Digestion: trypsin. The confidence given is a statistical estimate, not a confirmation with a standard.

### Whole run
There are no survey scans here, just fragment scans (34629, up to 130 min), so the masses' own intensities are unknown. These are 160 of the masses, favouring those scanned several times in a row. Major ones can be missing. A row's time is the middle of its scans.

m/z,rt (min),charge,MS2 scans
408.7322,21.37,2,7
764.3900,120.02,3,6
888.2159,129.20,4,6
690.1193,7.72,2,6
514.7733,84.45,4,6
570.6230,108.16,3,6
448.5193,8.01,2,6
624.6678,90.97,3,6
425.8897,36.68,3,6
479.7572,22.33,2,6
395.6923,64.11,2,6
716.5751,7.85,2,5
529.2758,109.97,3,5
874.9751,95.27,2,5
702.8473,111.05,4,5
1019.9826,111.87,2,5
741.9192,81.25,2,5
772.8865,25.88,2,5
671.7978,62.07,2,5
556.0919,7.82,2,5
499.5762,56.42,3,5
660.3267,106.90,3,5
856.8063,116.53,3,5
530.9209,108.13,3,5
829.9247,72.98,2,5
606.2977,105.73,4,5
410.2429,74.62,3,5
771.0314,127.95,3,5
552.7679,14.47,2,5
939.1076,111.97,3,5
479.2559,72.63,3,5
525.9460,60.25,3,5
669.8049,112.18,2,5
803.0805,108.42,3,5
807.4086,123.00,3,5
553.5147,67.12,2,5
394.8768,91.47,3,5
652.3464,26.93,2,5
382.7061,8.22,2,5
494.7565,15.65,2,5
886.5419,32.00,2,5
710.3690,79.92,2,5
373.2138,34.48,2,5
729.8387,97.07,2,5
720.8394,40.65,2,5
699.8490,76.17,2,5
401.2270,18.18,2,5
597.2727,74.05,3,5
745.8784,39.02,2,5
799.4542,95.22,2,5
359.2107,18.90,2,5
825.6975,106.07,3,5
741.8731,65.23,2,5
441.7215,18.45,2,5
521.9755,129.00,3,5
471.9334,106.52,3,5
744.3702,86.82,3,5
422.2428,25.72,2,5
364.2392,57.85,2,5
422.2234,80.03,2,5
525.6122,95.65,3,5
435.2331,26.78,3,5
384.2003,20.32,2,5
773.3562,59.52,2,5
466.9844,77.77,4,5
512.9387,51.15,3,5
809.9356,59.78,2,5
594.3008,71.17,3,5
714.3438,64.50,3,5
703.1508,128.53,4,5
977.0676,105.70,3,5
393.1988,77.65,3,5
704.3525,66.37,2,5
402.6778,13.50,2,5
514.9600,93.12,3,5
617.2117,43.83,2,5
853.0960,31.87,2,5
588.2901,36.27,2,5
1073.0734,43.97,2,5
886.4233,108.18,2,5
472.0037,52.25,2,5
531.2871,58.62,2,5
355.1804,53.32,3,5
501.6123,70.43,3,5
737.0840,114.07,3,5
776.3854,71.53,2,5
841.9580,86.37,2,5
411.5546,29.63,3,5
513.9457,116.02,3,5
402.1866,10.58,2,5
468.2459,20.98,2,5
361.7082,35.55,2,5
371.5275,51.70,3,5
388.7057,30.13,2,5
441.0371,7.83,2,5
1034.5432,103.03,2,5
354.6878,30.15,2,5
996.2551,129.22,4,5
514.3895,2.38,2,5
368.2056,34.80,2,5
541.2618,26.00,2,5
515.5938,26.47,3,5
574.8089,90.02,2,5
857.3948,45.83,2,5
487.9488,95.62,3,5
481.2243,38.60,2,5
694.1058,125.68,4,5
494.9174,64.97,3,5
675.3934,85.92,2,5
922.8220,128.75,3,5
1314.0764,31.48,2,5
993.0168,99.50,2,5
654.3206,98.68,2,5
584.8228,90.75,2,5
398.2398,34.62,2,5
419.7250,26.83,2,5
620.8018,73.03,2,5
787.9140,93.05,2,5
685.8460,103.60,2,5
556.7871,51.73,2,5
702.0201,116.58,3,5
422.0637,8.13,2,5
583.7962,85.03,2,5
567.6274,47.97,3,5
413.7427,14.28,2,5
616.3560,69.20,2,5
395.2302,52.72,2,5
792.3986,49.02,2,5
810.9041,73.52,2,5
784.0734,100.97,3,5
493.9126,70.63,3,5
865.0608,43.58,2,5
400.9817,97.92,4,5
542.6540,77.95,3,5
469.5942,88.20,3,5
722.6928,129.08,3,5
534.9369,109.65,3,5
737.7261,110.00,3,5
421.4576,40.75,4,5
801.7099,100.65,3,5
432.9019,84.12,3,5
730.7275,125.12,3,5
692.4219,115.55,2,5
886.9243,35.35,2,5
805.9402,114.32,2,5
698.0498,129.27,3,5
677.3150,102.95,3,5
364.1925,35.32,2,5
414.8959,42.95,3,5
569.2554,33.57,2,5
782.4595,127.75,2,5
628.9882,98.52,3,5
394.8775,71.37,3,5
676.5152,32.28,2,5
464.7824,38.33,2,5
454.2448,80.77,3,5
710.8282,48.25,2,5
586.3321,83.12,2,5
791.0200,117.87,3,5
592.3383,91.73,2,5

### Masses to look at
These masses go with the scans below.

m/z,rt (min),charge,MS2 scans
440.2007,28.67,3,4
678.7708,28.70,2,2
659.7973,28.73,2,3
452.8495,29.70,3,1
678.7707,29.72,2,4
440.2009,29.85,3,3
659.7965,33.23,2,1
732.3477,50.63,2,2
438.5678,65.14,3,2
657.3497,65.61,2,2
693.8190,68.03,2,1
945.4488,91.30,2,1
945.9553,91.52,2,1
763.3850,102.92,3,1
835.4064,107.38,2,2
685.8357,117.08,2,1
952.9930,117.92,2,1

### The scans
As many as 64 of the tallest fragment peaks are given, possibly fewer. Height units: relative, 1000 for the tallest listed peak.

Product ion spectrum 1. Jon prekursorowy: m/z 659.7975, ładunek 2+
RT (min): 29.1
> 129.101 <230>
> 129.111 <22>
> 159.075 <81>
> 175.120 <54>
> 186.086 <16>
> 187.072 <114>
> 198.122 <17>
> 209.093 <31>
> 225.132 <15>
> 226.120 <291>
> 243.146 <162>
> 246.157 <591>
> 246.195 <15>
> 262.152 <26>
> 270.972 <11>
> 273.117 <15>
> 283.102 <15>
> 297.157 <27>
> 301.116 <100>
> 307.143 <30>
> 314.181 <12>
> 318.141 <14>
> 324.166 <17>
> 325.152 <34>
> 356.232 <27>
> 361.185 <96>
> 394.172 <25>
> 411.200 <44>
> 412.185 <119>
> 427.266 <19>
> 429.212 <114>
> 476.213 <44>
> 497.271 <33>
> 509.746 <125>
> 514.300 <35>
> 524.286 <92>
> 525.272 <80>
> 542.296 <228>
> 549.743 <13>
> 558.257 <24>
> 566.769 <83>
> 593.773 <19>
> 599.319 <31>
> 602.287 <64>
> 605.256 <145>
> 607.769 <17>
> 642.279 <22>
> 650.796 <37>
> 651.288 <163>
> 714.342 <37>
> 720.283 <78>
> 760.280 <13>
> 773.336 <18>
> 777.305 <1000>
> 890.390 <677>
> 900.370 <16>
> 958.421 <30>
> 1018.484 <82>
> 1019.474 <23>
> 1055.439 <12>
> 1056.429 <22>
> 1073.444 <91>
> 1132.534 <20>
Labelled peaks:
a2	159.075
y1	175.120
b2	187.072
int(NK)	243.146
y2	246.157
a3	273.117
b3-H2O	283.102
b3	301.116
int(ANK)	314.181
int(NKI)	356.232
y3	361.185
b4-H2O	411.200
b4-NH3	412.185
int(ANKI)	427.266
b4	429.212
y4	476.213
y9++	509.746
a5	514.300
b5-H2O	524.286
b5-NH3	525.272
b5	542.296
y10-NH3++	558.257
y10++	566.769
y11-NH3++	593.773
b6	599.319
y11++	602.287
y5	605.256
p-H2O++	650.796
p-NH3++	651.288
b7	714.342
y6	720.283
y7-NH3	760.280
y7	777.305
y8	890.390
b9	958.421
y9	1018.484
b10-H2O	1055.439
b10	1073.444
y10	1132.534
Peptide candidates:
1) DANKIGDEDDAR | confident

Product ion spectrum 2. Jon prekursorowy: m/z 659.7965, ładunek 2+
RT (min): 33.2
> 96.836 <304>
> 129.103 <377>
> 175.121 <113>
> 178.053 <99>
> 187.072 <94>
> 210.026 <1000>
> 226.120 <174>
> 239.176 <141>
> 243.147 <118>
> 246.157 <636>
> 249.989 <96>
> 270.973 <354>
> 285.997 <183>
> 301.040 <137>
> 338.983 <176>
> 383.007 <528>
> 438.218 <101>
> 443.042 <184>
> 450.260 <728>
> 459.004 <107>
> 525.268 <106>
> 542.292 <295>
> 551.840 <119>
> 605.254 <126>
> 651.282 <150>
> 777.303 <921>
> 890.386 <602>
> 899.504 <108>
Same precursor as scan 1, but 4 min later. Shared peaks include that scan's b2, b5, y1, y2, y5, y7 and y8.
Labelled peaks:
y1	175.121
b2	187.072
y2	246.157
b5-NH3	525.268
b5	542.292
y5	605.254
p-NH3++	651.282
y7	777.303
y8	890.386
Peptide candidates:
1) DANKIGDEDDAR | confident

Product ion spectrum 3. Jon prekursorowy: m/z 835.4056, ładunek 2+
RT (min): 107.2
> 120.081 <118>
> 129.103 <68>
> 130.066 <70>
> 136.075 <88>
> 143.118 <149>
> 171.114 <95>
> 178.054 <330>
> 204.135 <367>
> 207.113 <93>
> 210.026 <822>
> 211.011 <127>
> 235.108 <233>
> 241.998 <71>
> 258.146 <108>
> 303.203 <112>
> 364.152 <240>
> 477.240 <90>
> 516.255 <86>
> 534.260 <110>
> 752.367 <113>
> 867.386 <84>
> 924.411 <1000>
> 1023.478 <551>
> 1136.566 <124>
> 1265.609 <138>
Labelled peaks:
imm. F	120.081
y1-H2O	129.103
imm. Y	136.075
a2	143.118
b2	171.114
y2	204.135
int(SF-CO)	207.113
int(SF)	235.108
b3	258.146
y3	303.203
int(SFE)	364.152
int(ISFE)	477.240
b5	534.260
y7	752.367
y8	867.386
y9	924.411
y10	1023.478
y11	1136.566
y12	1265.609
Peptide candidates:
1) GISFELVGDGNDYVGK | confident

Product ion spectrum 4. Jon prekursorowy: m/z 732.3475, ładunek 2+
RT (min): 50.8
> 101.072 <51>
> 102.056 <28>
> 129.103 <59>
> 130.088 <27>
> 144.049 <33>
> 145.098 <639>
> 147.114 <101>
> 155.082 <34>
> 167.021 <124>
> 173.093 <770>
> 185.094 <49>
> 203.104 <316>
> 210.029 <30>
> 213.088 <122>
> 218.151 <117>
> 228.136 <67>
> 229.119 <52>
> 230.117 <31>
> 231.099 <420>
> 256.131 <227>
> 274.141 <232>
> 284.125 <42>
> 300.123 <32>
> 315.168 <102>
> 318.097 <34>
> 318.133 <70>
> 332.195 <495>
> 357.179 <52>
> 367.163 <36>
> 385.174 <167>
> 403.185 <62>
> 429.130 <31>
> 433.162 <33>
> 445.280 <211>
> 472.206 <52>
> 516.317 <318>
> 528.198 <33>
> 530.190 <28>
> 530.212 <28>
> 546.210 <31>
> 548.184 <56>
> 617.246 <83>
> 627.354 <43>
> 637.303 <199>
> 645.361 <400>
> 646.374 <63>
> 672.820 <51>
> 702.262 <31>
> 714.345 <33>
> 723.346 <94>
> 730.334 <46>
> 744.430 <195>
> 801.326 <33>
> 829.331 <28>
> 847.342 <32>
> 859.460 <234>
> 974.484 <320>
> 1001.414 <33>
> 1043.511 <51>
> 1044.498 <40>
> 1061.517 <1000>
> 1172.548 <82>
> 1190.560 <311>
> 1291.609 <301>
Labelled peaks:
imm. E	102.056
y1-H2O	129.103
y1-NH3	130.088
a2	145.098
y1	147.114
b2-H2O	155.082
b2	173.093
int(TE-CO)	203.104
int(TE-H2O)	213.088
y2	218.151
int(IN)	228.136
int(VE)	229.119
int(TE)	231.099
b3-H2O	256.131
b3	274.141
int(TES-H2O)	300.123
y3-NH3	315.168
int(SDD)	318.097
int(TES)	318.133
y3	332.195
b4-H2O	385.174
b4	403.185
int(TESD)	433.162
y4	445.280
b5-H2O	472.206
y5	516.317
y6-H2O	627.354
y12-H2O++	637.303
y6	645.361
y13-H2O++	672.820
b7-H2O	702.262
p-H2O++	723.346
y7	744.430
b8-H2O	801.326
y8	859.460
y9	974.484
b10-H2O	1001.414
y10-H2O	1043.511
y10-NH3	1044.498
y10	1061.517
y11-H2O	1172.548
y11	1190.560
y12	1291.609
Peptide candidates:
1) TATESDDVEAINAK | confident

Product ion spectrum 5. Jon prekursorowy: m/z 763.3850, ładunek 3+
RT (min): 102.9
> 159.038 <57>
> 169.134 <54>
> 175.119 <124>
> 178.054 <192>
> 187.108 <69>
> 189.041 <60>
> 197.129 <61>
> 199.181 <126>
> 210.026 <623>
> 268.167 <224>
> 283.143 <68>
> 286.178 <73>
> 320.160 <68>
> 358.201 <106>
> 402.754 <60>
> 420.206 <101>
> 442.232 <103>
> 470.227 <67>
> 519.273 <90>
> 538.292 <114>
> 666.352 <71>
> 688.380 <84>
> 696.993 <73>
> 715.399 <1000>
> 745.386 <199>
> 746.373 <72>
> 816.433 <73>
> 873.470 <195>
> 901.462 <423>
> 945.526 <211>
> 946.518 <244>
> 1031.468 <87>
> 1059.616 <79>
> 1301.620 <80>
Labelled peaks:
int(PV-CO)	169.134
y1	175.119
b2	187.108
int(PV)	197.129
b3-H2O	268.167
b3	286.178
y6++	358.201
y3	420.206
y8-H2O++	442.232
y4	519.273
y6	715.399
y8	901.462
y12	1301.620
Peptide candidates:
1) VSVVATGLEMSANQGEPVVNMR | probable

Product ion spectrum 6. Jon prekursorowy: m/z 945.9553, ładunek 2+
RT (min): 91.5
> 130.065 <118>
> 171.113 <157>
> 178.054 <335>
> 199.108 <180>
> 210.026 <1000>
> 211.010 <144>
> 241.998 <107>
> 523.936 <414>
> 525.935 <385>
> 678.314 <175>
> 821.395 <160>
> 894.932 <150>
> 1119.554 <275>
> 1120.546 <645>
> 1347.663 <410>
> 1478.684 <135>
Labelled peaks:
a2	171.113
b2	199.108
y6	678.314
y11	1119.554
b15-H2O	1478.684
Peptide candidates:
1) TPNTENLGLEAAGVEMDK via the M+2 peak | possible

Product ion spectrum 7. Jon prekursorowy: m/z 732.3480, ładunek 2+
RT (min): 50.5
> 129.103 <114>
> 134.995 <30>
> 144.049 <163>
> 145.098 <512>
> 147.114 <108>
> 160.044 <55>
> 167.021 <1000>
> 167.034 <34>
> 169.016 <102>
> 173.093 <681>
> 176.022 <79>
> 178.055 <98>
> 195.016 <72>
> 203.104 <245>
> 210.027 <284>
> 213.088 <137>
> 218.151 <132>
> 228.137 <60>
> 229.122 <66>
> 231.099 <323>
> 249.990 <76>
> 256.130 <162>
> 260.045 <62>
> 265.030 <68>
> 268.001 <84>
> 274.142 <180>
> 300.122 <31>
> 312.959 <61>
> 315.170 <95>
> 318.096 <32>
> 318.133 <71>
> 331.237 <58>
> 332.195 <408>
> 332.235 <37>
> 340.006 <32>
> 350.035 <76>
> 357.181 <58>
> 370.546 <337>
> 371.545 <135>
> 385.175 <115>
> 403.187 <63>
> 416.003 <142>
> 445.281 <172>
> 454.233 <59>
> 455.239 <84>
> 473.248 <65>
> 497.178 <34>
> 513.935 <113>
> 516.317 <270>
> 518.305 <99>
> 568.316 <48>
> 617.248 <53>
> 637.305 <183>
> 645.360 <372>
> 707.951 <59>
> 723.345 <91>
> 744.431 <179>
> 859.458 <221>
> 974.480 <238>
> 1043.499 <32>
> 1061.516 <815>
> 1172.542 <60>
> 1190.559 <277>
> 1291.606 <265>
The same precursor as scan 4 and at about the same time. The peaks in common include that scan's y5, y6, y7, y8, y9, y10, y11 and y12.
Labelled peaks:
y1-H2O	129.103
a2	145.098
y1	147.114
b2	173.093
int(TE-CO)	203.104
int(TE-H2O)	213.088
y2	218.151
int(IN)	228.137
int(VE)	229.122
int(TE)	231.099
b3-H2O	256.130
b3	274.142
int(TES-H2O)	300.122
y3-NH3	315.170
int(SDD)	318.096
int(TES)	318.133
y3	332.195
b4-H2O	385.175
b4	403.187
y4	445.281
y5	516.317
y12-H2O++	637.305
y6	645.360
p-H2O++	723.345
y7	744.431
y8	859.458
y9	974.480
y10-H2O	1043.499
y10	1061.516
y11-H2O	1172.542
y11	1190.559
y12	1291.606
Peptide candidates:
1) TATESDDVEAINAK | confident

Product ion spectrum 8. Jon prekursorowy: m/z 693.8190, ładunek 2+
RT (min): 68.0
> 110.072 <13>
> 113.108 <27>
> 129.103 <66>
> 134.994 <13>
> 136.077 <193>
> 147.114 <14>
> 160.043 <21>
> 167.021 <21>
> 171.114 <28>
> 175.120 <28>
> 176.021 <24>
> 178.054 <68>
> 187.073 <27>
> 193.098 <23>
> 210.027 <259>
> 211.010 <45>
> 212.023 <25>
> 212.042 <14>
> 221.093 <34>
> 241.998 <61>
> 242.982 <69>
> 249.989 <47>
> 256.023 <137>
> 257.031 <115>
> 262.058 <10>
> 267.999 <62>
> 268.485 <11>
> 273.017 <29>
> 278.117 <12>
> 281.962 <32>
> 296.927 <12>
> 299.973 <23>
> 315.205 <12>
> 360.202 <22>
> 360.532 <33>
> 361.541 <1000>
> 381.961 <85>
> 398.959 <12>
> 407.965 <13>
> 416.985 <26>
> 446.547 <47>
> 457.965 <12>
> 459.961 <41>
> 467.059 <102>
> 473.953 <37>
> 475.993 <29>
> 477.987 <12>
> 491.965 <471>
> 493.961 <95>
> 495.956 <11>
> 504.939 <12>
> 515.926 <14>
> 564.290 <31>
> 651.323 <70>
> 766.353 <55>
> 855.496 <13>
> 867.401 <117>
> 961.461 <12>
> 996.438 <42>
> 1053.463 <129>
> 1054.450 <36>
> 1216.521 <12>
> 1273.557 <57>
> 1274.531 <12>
Labelled peaks:
imm. Y	136.077
b2	171.114
y1	175.120
y4	360.202
y6	564.290
y7	651.323
y8	766.353
y9	867.401
y10	996.438
y11	1053.463
y12	1216.521
y13	1273.557
Peptide candidates:
1) IGYGETDSGFGAGR | confident

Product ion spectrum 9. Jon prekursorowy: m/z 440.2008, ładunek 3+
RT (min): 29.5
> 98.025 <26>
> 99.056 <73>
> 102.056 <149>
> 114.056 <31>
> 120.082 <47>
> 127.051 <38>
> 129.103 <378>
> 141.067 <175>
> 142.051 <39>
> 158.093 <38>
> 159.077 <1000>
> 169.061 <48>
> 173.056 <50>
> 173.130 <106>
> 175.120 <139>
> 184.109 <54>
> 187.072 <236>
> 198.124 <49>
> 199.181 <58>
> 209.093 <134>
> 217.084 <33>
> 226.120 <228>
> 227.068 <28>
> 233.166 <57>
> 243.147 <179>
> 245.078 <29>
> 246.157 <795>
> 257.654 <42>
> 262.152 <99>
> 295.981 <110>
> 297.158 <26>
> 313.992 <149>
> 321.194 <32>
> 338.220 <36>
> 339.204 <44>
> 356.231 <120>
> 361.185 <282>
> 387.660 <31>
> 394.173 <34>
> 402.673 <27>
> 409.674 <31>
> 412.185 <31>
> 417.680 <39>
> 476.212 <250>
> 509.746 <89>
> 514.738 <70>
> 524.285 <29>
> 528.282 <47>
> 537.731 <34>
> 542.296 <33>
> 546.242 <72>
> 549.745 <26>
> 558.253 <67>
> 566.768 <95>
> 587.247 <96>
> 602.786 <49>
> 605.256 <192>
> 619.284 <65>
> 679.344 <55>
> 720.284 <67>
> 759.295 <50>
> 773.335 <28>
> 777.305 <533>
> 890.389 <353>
Same neutral mass as scan 1, at another charge and at about the same time. Shared peaks include scan 1's y3, y4, y5, y6, y7, y8, y9++ and y10++.
Labelled peaks:
imm. E	102.056
y1-NH3	158.093
a2	159.077
b2-H2O	169.061
int(GD)	173.056
y1	175.120
b2	187.072
int(DE-CO)	217.084
int(DE-H2O)	227.068
int(NK)	243.147
int(DE)	245.078
y2	246.157
int(NKI)	356.231
y3	361.185
b4-NH3	412.185
y4	476.212
y9++	509.746
b5-H2O	524.285
b5	542.296
y10-NH3++	558.253
y10++	566.768
y5-H2O	587.247
y5	605.256
y6	720.284
y7-H2O	759.295
y7	777.305
y8	890.389
Peptide candidates:
1) DANKIGDEDDAR | confident

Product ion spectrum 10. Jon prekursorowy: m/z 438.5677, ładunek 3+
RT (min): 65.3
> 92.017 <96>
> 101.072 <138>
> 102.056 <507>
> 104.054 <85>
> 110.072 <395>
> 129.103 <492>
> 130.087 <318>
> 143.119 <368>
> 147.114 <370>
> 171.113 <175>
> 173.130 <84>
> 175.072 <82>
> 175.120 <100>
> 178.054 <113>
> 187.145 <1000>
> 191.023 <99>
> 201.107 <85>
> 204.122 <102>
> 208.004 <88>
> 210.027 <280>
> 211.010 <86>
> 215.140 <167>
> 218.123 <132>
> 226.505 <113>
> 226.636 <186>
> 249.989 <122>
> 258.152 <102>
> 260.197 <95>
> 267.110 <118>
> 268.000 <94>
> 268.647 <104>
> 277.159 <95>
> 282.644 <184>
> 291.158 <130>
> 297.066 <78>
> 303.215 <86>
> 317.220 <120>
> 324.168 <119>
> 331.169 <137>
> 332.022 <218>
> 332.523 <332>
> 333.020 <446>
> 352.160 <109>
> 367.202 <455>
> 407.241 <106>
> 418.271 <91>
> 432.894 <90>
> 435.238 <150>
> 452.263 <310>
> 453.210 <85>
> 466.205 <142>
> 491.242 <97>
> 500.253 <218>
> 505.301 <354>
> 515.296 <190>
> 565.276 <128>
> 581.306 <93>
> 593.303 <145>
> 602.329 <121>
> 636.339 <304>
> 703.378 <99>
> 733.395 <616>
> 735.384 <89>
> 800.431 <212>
Labelled peaks:
imm. E	102.056
imm. M	104.054
imm. H	110.072
y1-H2O	129.103
y1-NH3	130.087
int(GL-CO)	143.119
y1	147.114
int(GL)	171.113
b4-NH3++	218.123
b4++	226.636
y2	260.197
int(HE)	267.110
b5-NH3++	282.644
b5++	291.158
y3	317.220
int(SVH)	324.168
b6-NH3++	331.169
y7++	367.202
y4	418.271
p-NH3+++	432.894
b4-NH3	435.238
b4	452.263
int(SVHE)	453.210
y9-H2O++	491.242
y9++	500.253
y5	505.301
b5	581.306
y11++	593.303
y6	636.339
y7	733.395
Peptide candidates:
1) KSVHEPMSTGLK | confident

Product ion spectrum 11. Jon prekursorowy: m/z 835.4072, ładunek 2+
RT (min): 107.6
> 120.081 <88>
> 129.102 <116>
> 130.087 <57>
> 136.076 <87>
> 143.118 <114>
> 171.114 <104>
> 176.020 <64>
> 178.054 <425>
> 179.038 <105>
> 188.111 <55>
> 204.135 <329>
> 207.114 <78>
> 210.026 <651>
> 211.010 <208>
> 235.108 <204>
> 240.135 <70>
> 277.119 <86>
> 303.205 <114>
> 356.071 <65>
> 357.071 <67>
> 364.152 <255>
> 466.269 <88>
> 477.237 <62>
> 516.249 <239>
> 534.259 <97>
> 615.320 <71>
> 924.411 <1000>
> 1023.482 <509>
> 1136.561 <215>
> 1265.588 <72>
Same precursor as scan 3 and at about the same time. Recurring here: that scan's b2, b5, y2, y3, y9, y10 and y11.
Labelled peaks:
imm. F	120.081
y1-H2O	129.102
y1-NH3	130.087
imm. Y	136.076
a2	143.118
b2	171.114
y2	204.135
int(SF-CO)	207.114
int(SF)	235.108
b3-H2O	240.135
int(FE)	277.119
y3	303.205
int(SFE)	364.152
y4	466.269
int(ISFE)	477.237
b5-H2O	516.249
b5	534.259
y9	924.411
y10	1023.482
y11	1136.561
Peptide candidates:
1) GISFELVGDGNDYVGK | confident

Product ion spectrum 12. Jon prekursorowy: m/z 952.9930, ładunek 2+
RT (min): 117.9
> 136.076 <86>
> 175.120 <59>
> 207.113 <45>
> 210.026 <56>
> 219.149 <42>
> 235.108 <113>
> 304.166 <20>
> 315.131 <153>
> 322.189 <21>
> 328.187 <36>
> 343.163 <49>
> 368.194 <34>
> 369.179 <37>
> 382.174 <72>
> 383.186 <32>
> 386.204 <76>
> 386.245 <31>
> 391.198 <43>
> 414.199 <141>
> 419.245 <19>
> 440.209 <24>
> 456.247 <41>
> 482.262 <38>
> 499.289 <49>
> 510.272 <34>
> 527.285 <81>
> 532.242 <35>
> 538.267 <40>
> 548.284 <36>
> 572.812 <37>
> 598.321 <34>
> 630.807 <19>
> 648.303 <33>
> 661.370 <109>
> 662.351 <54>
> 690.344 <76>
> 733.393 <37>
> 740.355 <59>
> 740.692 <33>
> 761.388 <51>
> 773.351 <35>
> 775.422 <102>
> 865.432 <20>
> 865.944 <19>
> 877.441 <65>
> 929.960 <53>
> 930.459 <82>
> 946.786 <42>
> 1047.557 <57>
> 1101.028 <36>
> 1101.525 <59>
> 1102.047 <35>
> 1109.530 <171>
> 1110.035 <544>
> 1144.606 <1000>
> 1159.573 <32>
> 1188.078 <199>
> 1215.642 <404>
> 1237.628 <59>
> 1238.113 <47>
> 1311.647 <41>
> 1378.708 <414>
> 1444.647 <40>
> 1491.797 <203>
Labelled peaks:
imm. Y	136.076
y1	175.120
int(YA-CO)	207.113
int(YA)	235.108
b4	315.131
int(DVL)	328.187
int(GADV)	343.163
a5	386.204
b5	414.199
y3	419.245
a6	499.289
b6	527.285
y4	548.284
y10++	572.812
y5	661.370
a7	662.351
b7	690.344
a8	733.393
b8	761.388
y7	877.441
y9	1047.557
y10	1144.606
y11	1215.642
y12	1378.708
y13	1491.797
Peptide candidates:
1) AGADVLYAPGITDIEMIR | confident

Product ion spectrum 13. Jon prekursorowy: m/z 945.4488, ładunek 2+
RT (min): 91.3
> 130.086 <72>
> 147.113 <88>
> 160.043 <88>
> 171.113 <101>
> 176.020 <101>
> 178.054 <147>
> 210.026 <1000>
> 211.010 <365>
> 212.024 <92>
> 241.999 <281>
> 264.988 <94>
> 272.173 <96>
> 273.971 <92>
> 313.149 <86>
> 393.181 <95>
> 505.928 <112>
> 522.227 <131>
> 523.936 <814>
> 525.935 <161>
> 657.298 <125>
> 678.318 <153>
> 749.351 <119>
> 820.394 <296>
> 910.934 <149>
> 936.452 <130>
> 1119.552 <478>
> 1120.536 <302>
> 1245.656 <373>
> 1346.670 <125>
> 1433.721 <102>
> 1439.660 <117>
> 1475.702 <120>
Labelled peaks:
y1-NH3	130.086
y1	147.113
a2	171.113
b3	313.149
y3	393.181
y4	522.227
y6	678.318
y7	749.351
y8	820.394
p-NH3++	936.452
y11	1119.552
y13	1346.670
y14	1475.702
Peptide candidates:
1) TPNTENLGLEAAGVEMDK via the M+1 peak | confident

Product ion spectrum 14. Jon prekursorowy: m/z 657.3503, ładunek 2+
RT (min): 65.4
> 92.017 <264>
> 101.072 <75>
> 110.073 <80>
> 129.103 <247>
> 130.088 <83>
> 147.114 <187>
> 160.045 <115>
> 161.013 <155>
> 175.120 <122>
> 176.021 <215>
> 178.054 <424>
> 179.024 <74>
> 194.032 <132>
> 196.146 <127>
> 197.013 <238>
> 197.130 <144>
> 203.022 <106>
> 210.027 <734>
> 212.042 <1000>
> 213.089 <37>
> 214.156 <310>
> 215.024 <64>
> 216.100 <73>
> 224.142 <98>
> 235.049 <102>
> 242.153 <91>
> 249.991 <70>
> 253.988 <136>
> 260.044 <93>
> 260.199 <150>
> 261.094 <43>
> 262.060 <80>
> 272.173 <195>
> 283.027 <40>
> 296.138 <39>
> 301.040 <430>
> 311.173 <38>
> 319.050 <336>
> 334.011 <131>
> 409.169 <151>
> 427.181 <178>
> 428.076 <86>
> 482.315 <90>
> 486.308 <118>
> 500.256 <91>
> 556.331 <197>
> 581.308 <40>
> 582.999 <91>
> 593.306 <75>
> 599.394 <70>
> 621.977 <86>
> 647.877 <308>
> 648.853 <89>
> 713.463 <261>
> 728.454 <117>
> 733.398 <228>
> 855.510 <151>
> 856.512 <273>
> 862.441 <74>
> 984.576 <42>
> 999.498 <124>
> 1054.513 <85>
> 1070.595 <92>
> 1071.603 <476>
Same neutral mass as scan 10, in a different charge state and at about the same time. Recurring here: that scan's b5, y1, y2, y7, y9++ and y11++.
Labelled peaks:
imm. H	110.073
y1-H2O	129.103
y1-NH3	130.088
y1	147.114
y2	260.199
y9++	500.256
b5	581.308
y11++	593.306
y7	733.398
y8	862.441
y9	999.498
b10	1054.513
Peptide candidates:
1) KSVHEPMSTGLK | probable

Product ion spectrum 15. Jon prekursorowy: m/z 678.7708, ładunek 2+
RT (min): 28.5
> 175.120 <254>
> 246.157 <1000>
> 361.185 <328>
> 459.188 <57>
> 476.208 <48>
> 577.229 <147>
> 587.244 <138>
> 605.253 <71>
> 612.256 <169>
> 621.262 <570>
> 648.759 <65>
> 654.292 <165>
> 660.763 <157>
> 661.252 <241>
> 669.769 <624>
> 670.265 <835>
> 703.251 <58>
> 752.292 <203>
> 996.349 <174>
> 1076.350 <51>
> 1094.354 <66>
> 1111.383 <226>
Labelled peaks:
y1	175.120
y2	246.157
y3	361.185
y4-NH3	459.188
y4	476.208
y5-H2O	587.244
y5	605.253
p-H2O++	669.769
p-NH3++	670.265
y6-NH3	703.251
b7	752.292
b9	996.349
b10-NH3	1094.354
b10	1111.383
Peptide candidates:
1) DANKIGDEDDAR, carrying a calcium ion in place of two protons (+37.947 Da) at an undetermined site | possible

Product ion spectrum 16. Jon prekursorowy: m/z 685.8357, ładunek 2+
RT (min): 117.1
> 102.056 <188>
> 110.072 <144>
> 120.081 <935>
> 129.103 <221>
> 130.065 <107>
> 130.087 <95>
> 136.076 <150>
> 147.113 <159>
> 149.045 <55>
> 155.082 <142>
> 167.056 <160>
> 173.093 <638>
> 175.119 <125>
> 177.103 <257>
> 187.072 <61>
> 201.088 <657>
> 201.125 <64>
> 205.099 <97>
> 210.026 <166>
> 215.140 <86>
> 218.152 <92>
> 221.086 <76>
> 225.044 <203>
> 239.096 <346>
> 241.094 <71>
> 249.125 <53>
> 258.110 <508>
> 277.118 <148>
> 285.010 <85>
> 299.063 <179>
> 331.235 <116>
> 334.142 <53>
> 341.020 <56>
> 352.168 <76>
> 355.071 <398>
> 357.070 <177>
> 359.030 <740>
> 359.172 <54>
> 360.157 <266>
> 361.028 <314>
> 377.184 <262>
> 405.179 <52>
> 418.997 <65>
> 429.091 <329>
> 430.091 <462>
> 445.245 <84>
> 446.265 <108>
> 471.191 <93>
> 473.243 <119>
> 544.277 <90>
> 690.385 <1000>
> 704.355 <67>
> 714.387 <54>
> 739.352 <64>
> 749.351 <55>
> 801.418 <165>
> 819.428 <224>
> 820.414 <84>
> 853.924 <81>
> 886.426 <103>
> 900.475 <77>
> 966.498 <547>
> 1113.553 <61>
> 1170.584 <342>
Labelled peaks:
imm. E	102.056
imm. F	120.081
y1-H2O	129.103
y1-NH3	130.087
y1	147.113
a2	173.093
int(GF-CO)	177.103
int(EG)	187.072
b2	201.088
y2-NH3	201.125
int(GF)	205.099
y2	218.152
int(FE-CO)	249.125
b3	258.110
int(FE)	277.118
y3	331.235
int(EGF)	334.142
int(GFF)	352.168
int(PFD)	360.157
a4	377.184
b4	405.179
y4	446.265
int(PFDL)	473.243
int(PFDLA)	544.277
y6	690.385
y7-H2O	801.418
y7	819.428
y8	966.498
y10	1170.584
Peptide candidates:
1) AEGFFEPFDLAK | confident

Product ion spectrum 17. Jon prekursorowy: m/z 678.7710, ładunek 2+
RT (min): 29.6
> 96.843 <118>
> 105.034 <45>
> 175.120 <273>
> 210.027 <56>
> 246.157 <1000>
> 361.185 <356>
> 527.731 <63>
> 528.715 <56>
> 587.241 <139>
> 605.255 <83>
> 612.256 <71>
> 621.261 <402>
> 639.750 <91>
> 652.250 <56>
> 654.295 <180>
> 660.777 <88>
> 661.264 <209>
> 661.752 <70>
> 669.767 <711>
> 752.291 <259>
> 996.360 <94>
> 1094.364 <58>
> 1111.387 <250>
Labelled peaks: no assignments
Peptide candidates: unknown

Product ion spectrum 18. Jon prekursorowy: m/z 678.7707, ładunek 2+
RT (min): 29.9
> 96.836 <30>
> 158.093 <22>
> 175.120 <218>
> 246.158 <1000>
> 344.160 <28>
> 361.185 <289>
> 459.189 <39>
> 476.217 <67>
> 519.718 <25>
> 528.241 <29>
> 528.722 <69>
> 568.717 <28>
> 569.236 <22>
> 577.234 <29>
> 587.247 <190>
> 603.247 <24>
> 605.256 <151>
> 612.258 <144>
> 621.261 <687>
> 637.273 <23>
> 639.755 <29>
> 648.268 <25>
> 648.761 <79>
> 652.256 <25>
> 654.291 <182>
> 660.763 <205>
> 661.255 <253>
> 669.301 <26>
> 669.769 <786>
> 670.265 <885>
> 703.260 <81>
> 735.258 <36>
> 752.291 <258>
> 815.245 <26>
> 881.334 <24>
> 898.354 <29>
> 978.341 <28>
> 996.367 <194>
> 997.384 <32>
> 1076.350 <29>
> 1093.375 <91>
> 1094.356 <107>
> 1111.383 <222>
Relative to scan 9, this peptide measures about 37.95 Da heavier. Shared peaks include that scan's y1, y2, y3, y4 and y5. Shifted by that mass, divided by the ion's charge: that scan's y7 to 815.245, y9++ to 528.722.
Labelled peaks:
y1-NH3	158.093
y1	175.120
y2	246.158
y3-NH3	344.160
y3	361.185
y4-NH3	459.189
y4	476.217
y9-H2O++	519.718
y9++	528.722
y10-NH3++	577.234
y5-H2O	587.247
y5	605.256
y11-H2O++	612.258
y11++	621.261
p-H2O++	669.769
p-NH3++	670.265
b7-NH3	735.258
b7	752.291
y7	815.245
b8	881.334
b9-H2O	978.341
b9	996.367
b10-H2O	1093.375
b10-NH3	1094.356
b10	1111.383
Peptide candidates:
1) DANKIGDEDDAR, carrying a calcium ion in place of two protons (+37.947 Da) at an undetermined site | probable

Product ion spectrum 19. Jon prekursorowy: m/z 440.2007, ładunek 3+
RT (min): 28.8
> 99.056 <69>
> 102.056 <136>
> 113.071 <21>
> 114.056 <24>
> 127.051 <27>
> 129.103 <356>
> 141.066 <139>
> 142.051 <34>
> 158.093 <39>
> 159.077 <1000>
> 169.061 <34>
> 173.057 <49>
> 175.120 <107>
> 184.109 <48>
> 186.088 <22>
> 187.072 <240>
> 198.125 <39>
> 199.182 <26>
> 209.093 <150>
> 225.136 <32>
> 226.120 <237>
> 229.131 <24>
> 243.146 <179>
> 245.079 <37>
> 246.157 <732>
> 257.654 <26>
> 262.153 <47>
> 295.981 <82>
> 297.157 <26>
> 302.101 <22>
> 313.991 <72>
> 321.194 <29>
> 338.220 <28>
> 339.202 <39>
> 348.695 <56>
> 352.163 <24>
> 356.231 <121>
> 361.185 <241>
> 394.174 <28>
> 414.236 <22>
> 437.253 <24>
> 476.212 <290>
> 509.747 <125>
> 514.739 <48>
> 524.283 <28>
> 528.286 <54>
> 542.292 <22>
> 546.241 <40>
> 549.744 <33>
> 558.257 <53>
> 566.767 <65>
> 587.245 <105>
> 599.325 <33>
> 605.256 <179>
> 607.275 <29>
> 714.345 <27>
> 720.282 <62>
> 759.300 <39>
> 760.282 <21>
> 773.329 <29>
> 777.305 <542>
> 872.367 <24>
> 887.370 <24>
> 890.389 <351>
Same neutral mass as scan 1, at another charge and at about the same time. The peaks in common include that scan's y3, y4, y5, y6, y7, y8, y9++ and y10++.
Labelled peaks:
imm. E	102.056
y1-NH3	158.093
a2	159.077
b2-H2O	169.061
int(GD)	173.057
y1	175.120
int(AN)	186.088
b2	187.072
y2-NH3	229.131
int(NK)	243.146
int(DE)	245.079
y2	246.157
int(GDE)	302.101
int(NKI)	356.231
y3	361.185
int(KIGD)	414.236
y4	476.212
y9++	509.747
b5-H2O	524.283
b5	542.292
y10-NH3++	558.257
y10++	566.767
y5-H2O	587.245
y5	605.256
b7	714.345
y6	720.282
y7-H2O	759.300
y7-NH3	760.282
y7	777.305
y8	890.389
Peptide candidates:
1) DANKIGDEDDAR | confident

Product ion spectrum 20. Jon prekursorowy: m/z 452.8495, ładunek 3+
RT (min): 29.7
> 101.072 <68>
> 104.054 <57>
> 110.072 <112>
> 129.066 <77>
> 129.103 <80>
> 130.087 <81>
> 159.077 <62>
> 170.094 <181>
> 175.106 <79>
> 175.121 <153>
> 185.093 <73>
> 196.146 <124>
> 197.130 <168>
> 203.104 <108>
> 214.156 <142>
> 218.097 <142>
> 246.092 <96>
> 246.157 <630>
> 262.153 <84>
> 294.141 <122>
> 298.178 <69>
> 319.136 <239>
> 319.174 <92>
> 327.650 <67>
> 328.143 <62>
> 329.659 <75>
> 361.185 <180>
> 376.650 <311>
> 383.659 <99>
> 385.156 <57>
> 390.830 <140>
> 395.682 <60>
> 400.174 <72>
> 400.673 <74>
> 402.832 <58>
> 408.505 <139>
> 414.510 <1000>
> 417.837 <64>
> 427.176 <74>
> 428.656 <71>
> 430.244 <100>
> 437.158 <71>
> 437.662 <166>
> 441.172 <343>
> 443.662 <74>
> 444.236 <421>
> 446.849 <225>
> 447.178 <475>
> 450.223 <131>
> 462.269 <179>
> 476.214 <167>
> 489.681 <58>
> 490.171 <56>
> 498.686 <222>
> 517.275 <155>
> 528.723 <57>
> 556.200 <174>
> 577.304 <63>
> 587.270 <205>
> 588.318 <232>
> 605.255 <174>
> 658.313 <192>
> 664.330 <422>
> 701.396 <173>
The same neutral mass as scan 18, at another charge and at about the same time. Recurring here: scan 18's y1, y2, y3, y4, y5 and y9++.
Labelled peaks:
a2	159.077
y1	175.121
y2	246.157
y3	361.185
b7++	376.650
y10+++	390.830
y11+++	414.510
b8++	441.172
p-H2O+++	446.849
p-NH3+++	447.178
y4	476.214
b9-H2O++	489.681
b9-NH3++	490.171
b9++	498.686
y9++	528.723
b10++	556.200
y5	605.255
Peptide candidates:
1) DANKIGDEDDAR with a calcium ion in place of two protons (+37.947 Da); the site is not settled | probable

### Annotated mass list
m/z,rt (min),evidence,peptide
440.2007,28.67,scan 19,DANKIGDEDDAR
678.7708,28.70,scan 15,"DANKIGDEDDAR plus a calcium ion in place of two protons (+37.947 Da), site not determined (only a guess)"
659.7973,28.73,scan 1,DANKIGDEDDAR
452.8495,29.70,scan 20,"DANKIGDEDDAR and a calcium ion in place of two protons (+37.947 Da), position not fixed by the fragments"
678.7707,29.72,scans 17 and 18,DANKIGDEDDAR + a calcium ion in place of two protons (+37.947 Da) (site open)
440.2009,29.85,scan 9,DANKIGDEDDAR
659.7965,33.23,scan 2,DANKIGDEDDAR
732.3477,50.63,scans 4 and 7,TATESDDVEAINAK
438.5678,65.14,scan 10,KSVHEPMSTGLK
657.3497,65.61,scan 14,KSVHEPMSTGLK
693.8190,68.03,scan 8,IGYGETDSGFGAGR
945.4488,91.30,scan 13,TPNTENLGLEAAGVEMDK via the M+1 peak
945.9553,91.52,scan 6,TPNTENLGLEAAGVEMDK via the M+2 peak (uncertain)
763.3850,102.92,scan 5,VSVVATGLEMSANQGEPVVNMR
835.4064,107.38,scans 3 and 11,GISFELVGDGNDYVGK
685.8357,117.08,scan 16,AEGFFEPFDLAK
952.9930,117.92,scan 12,AGADVLYAPGITDIEMIR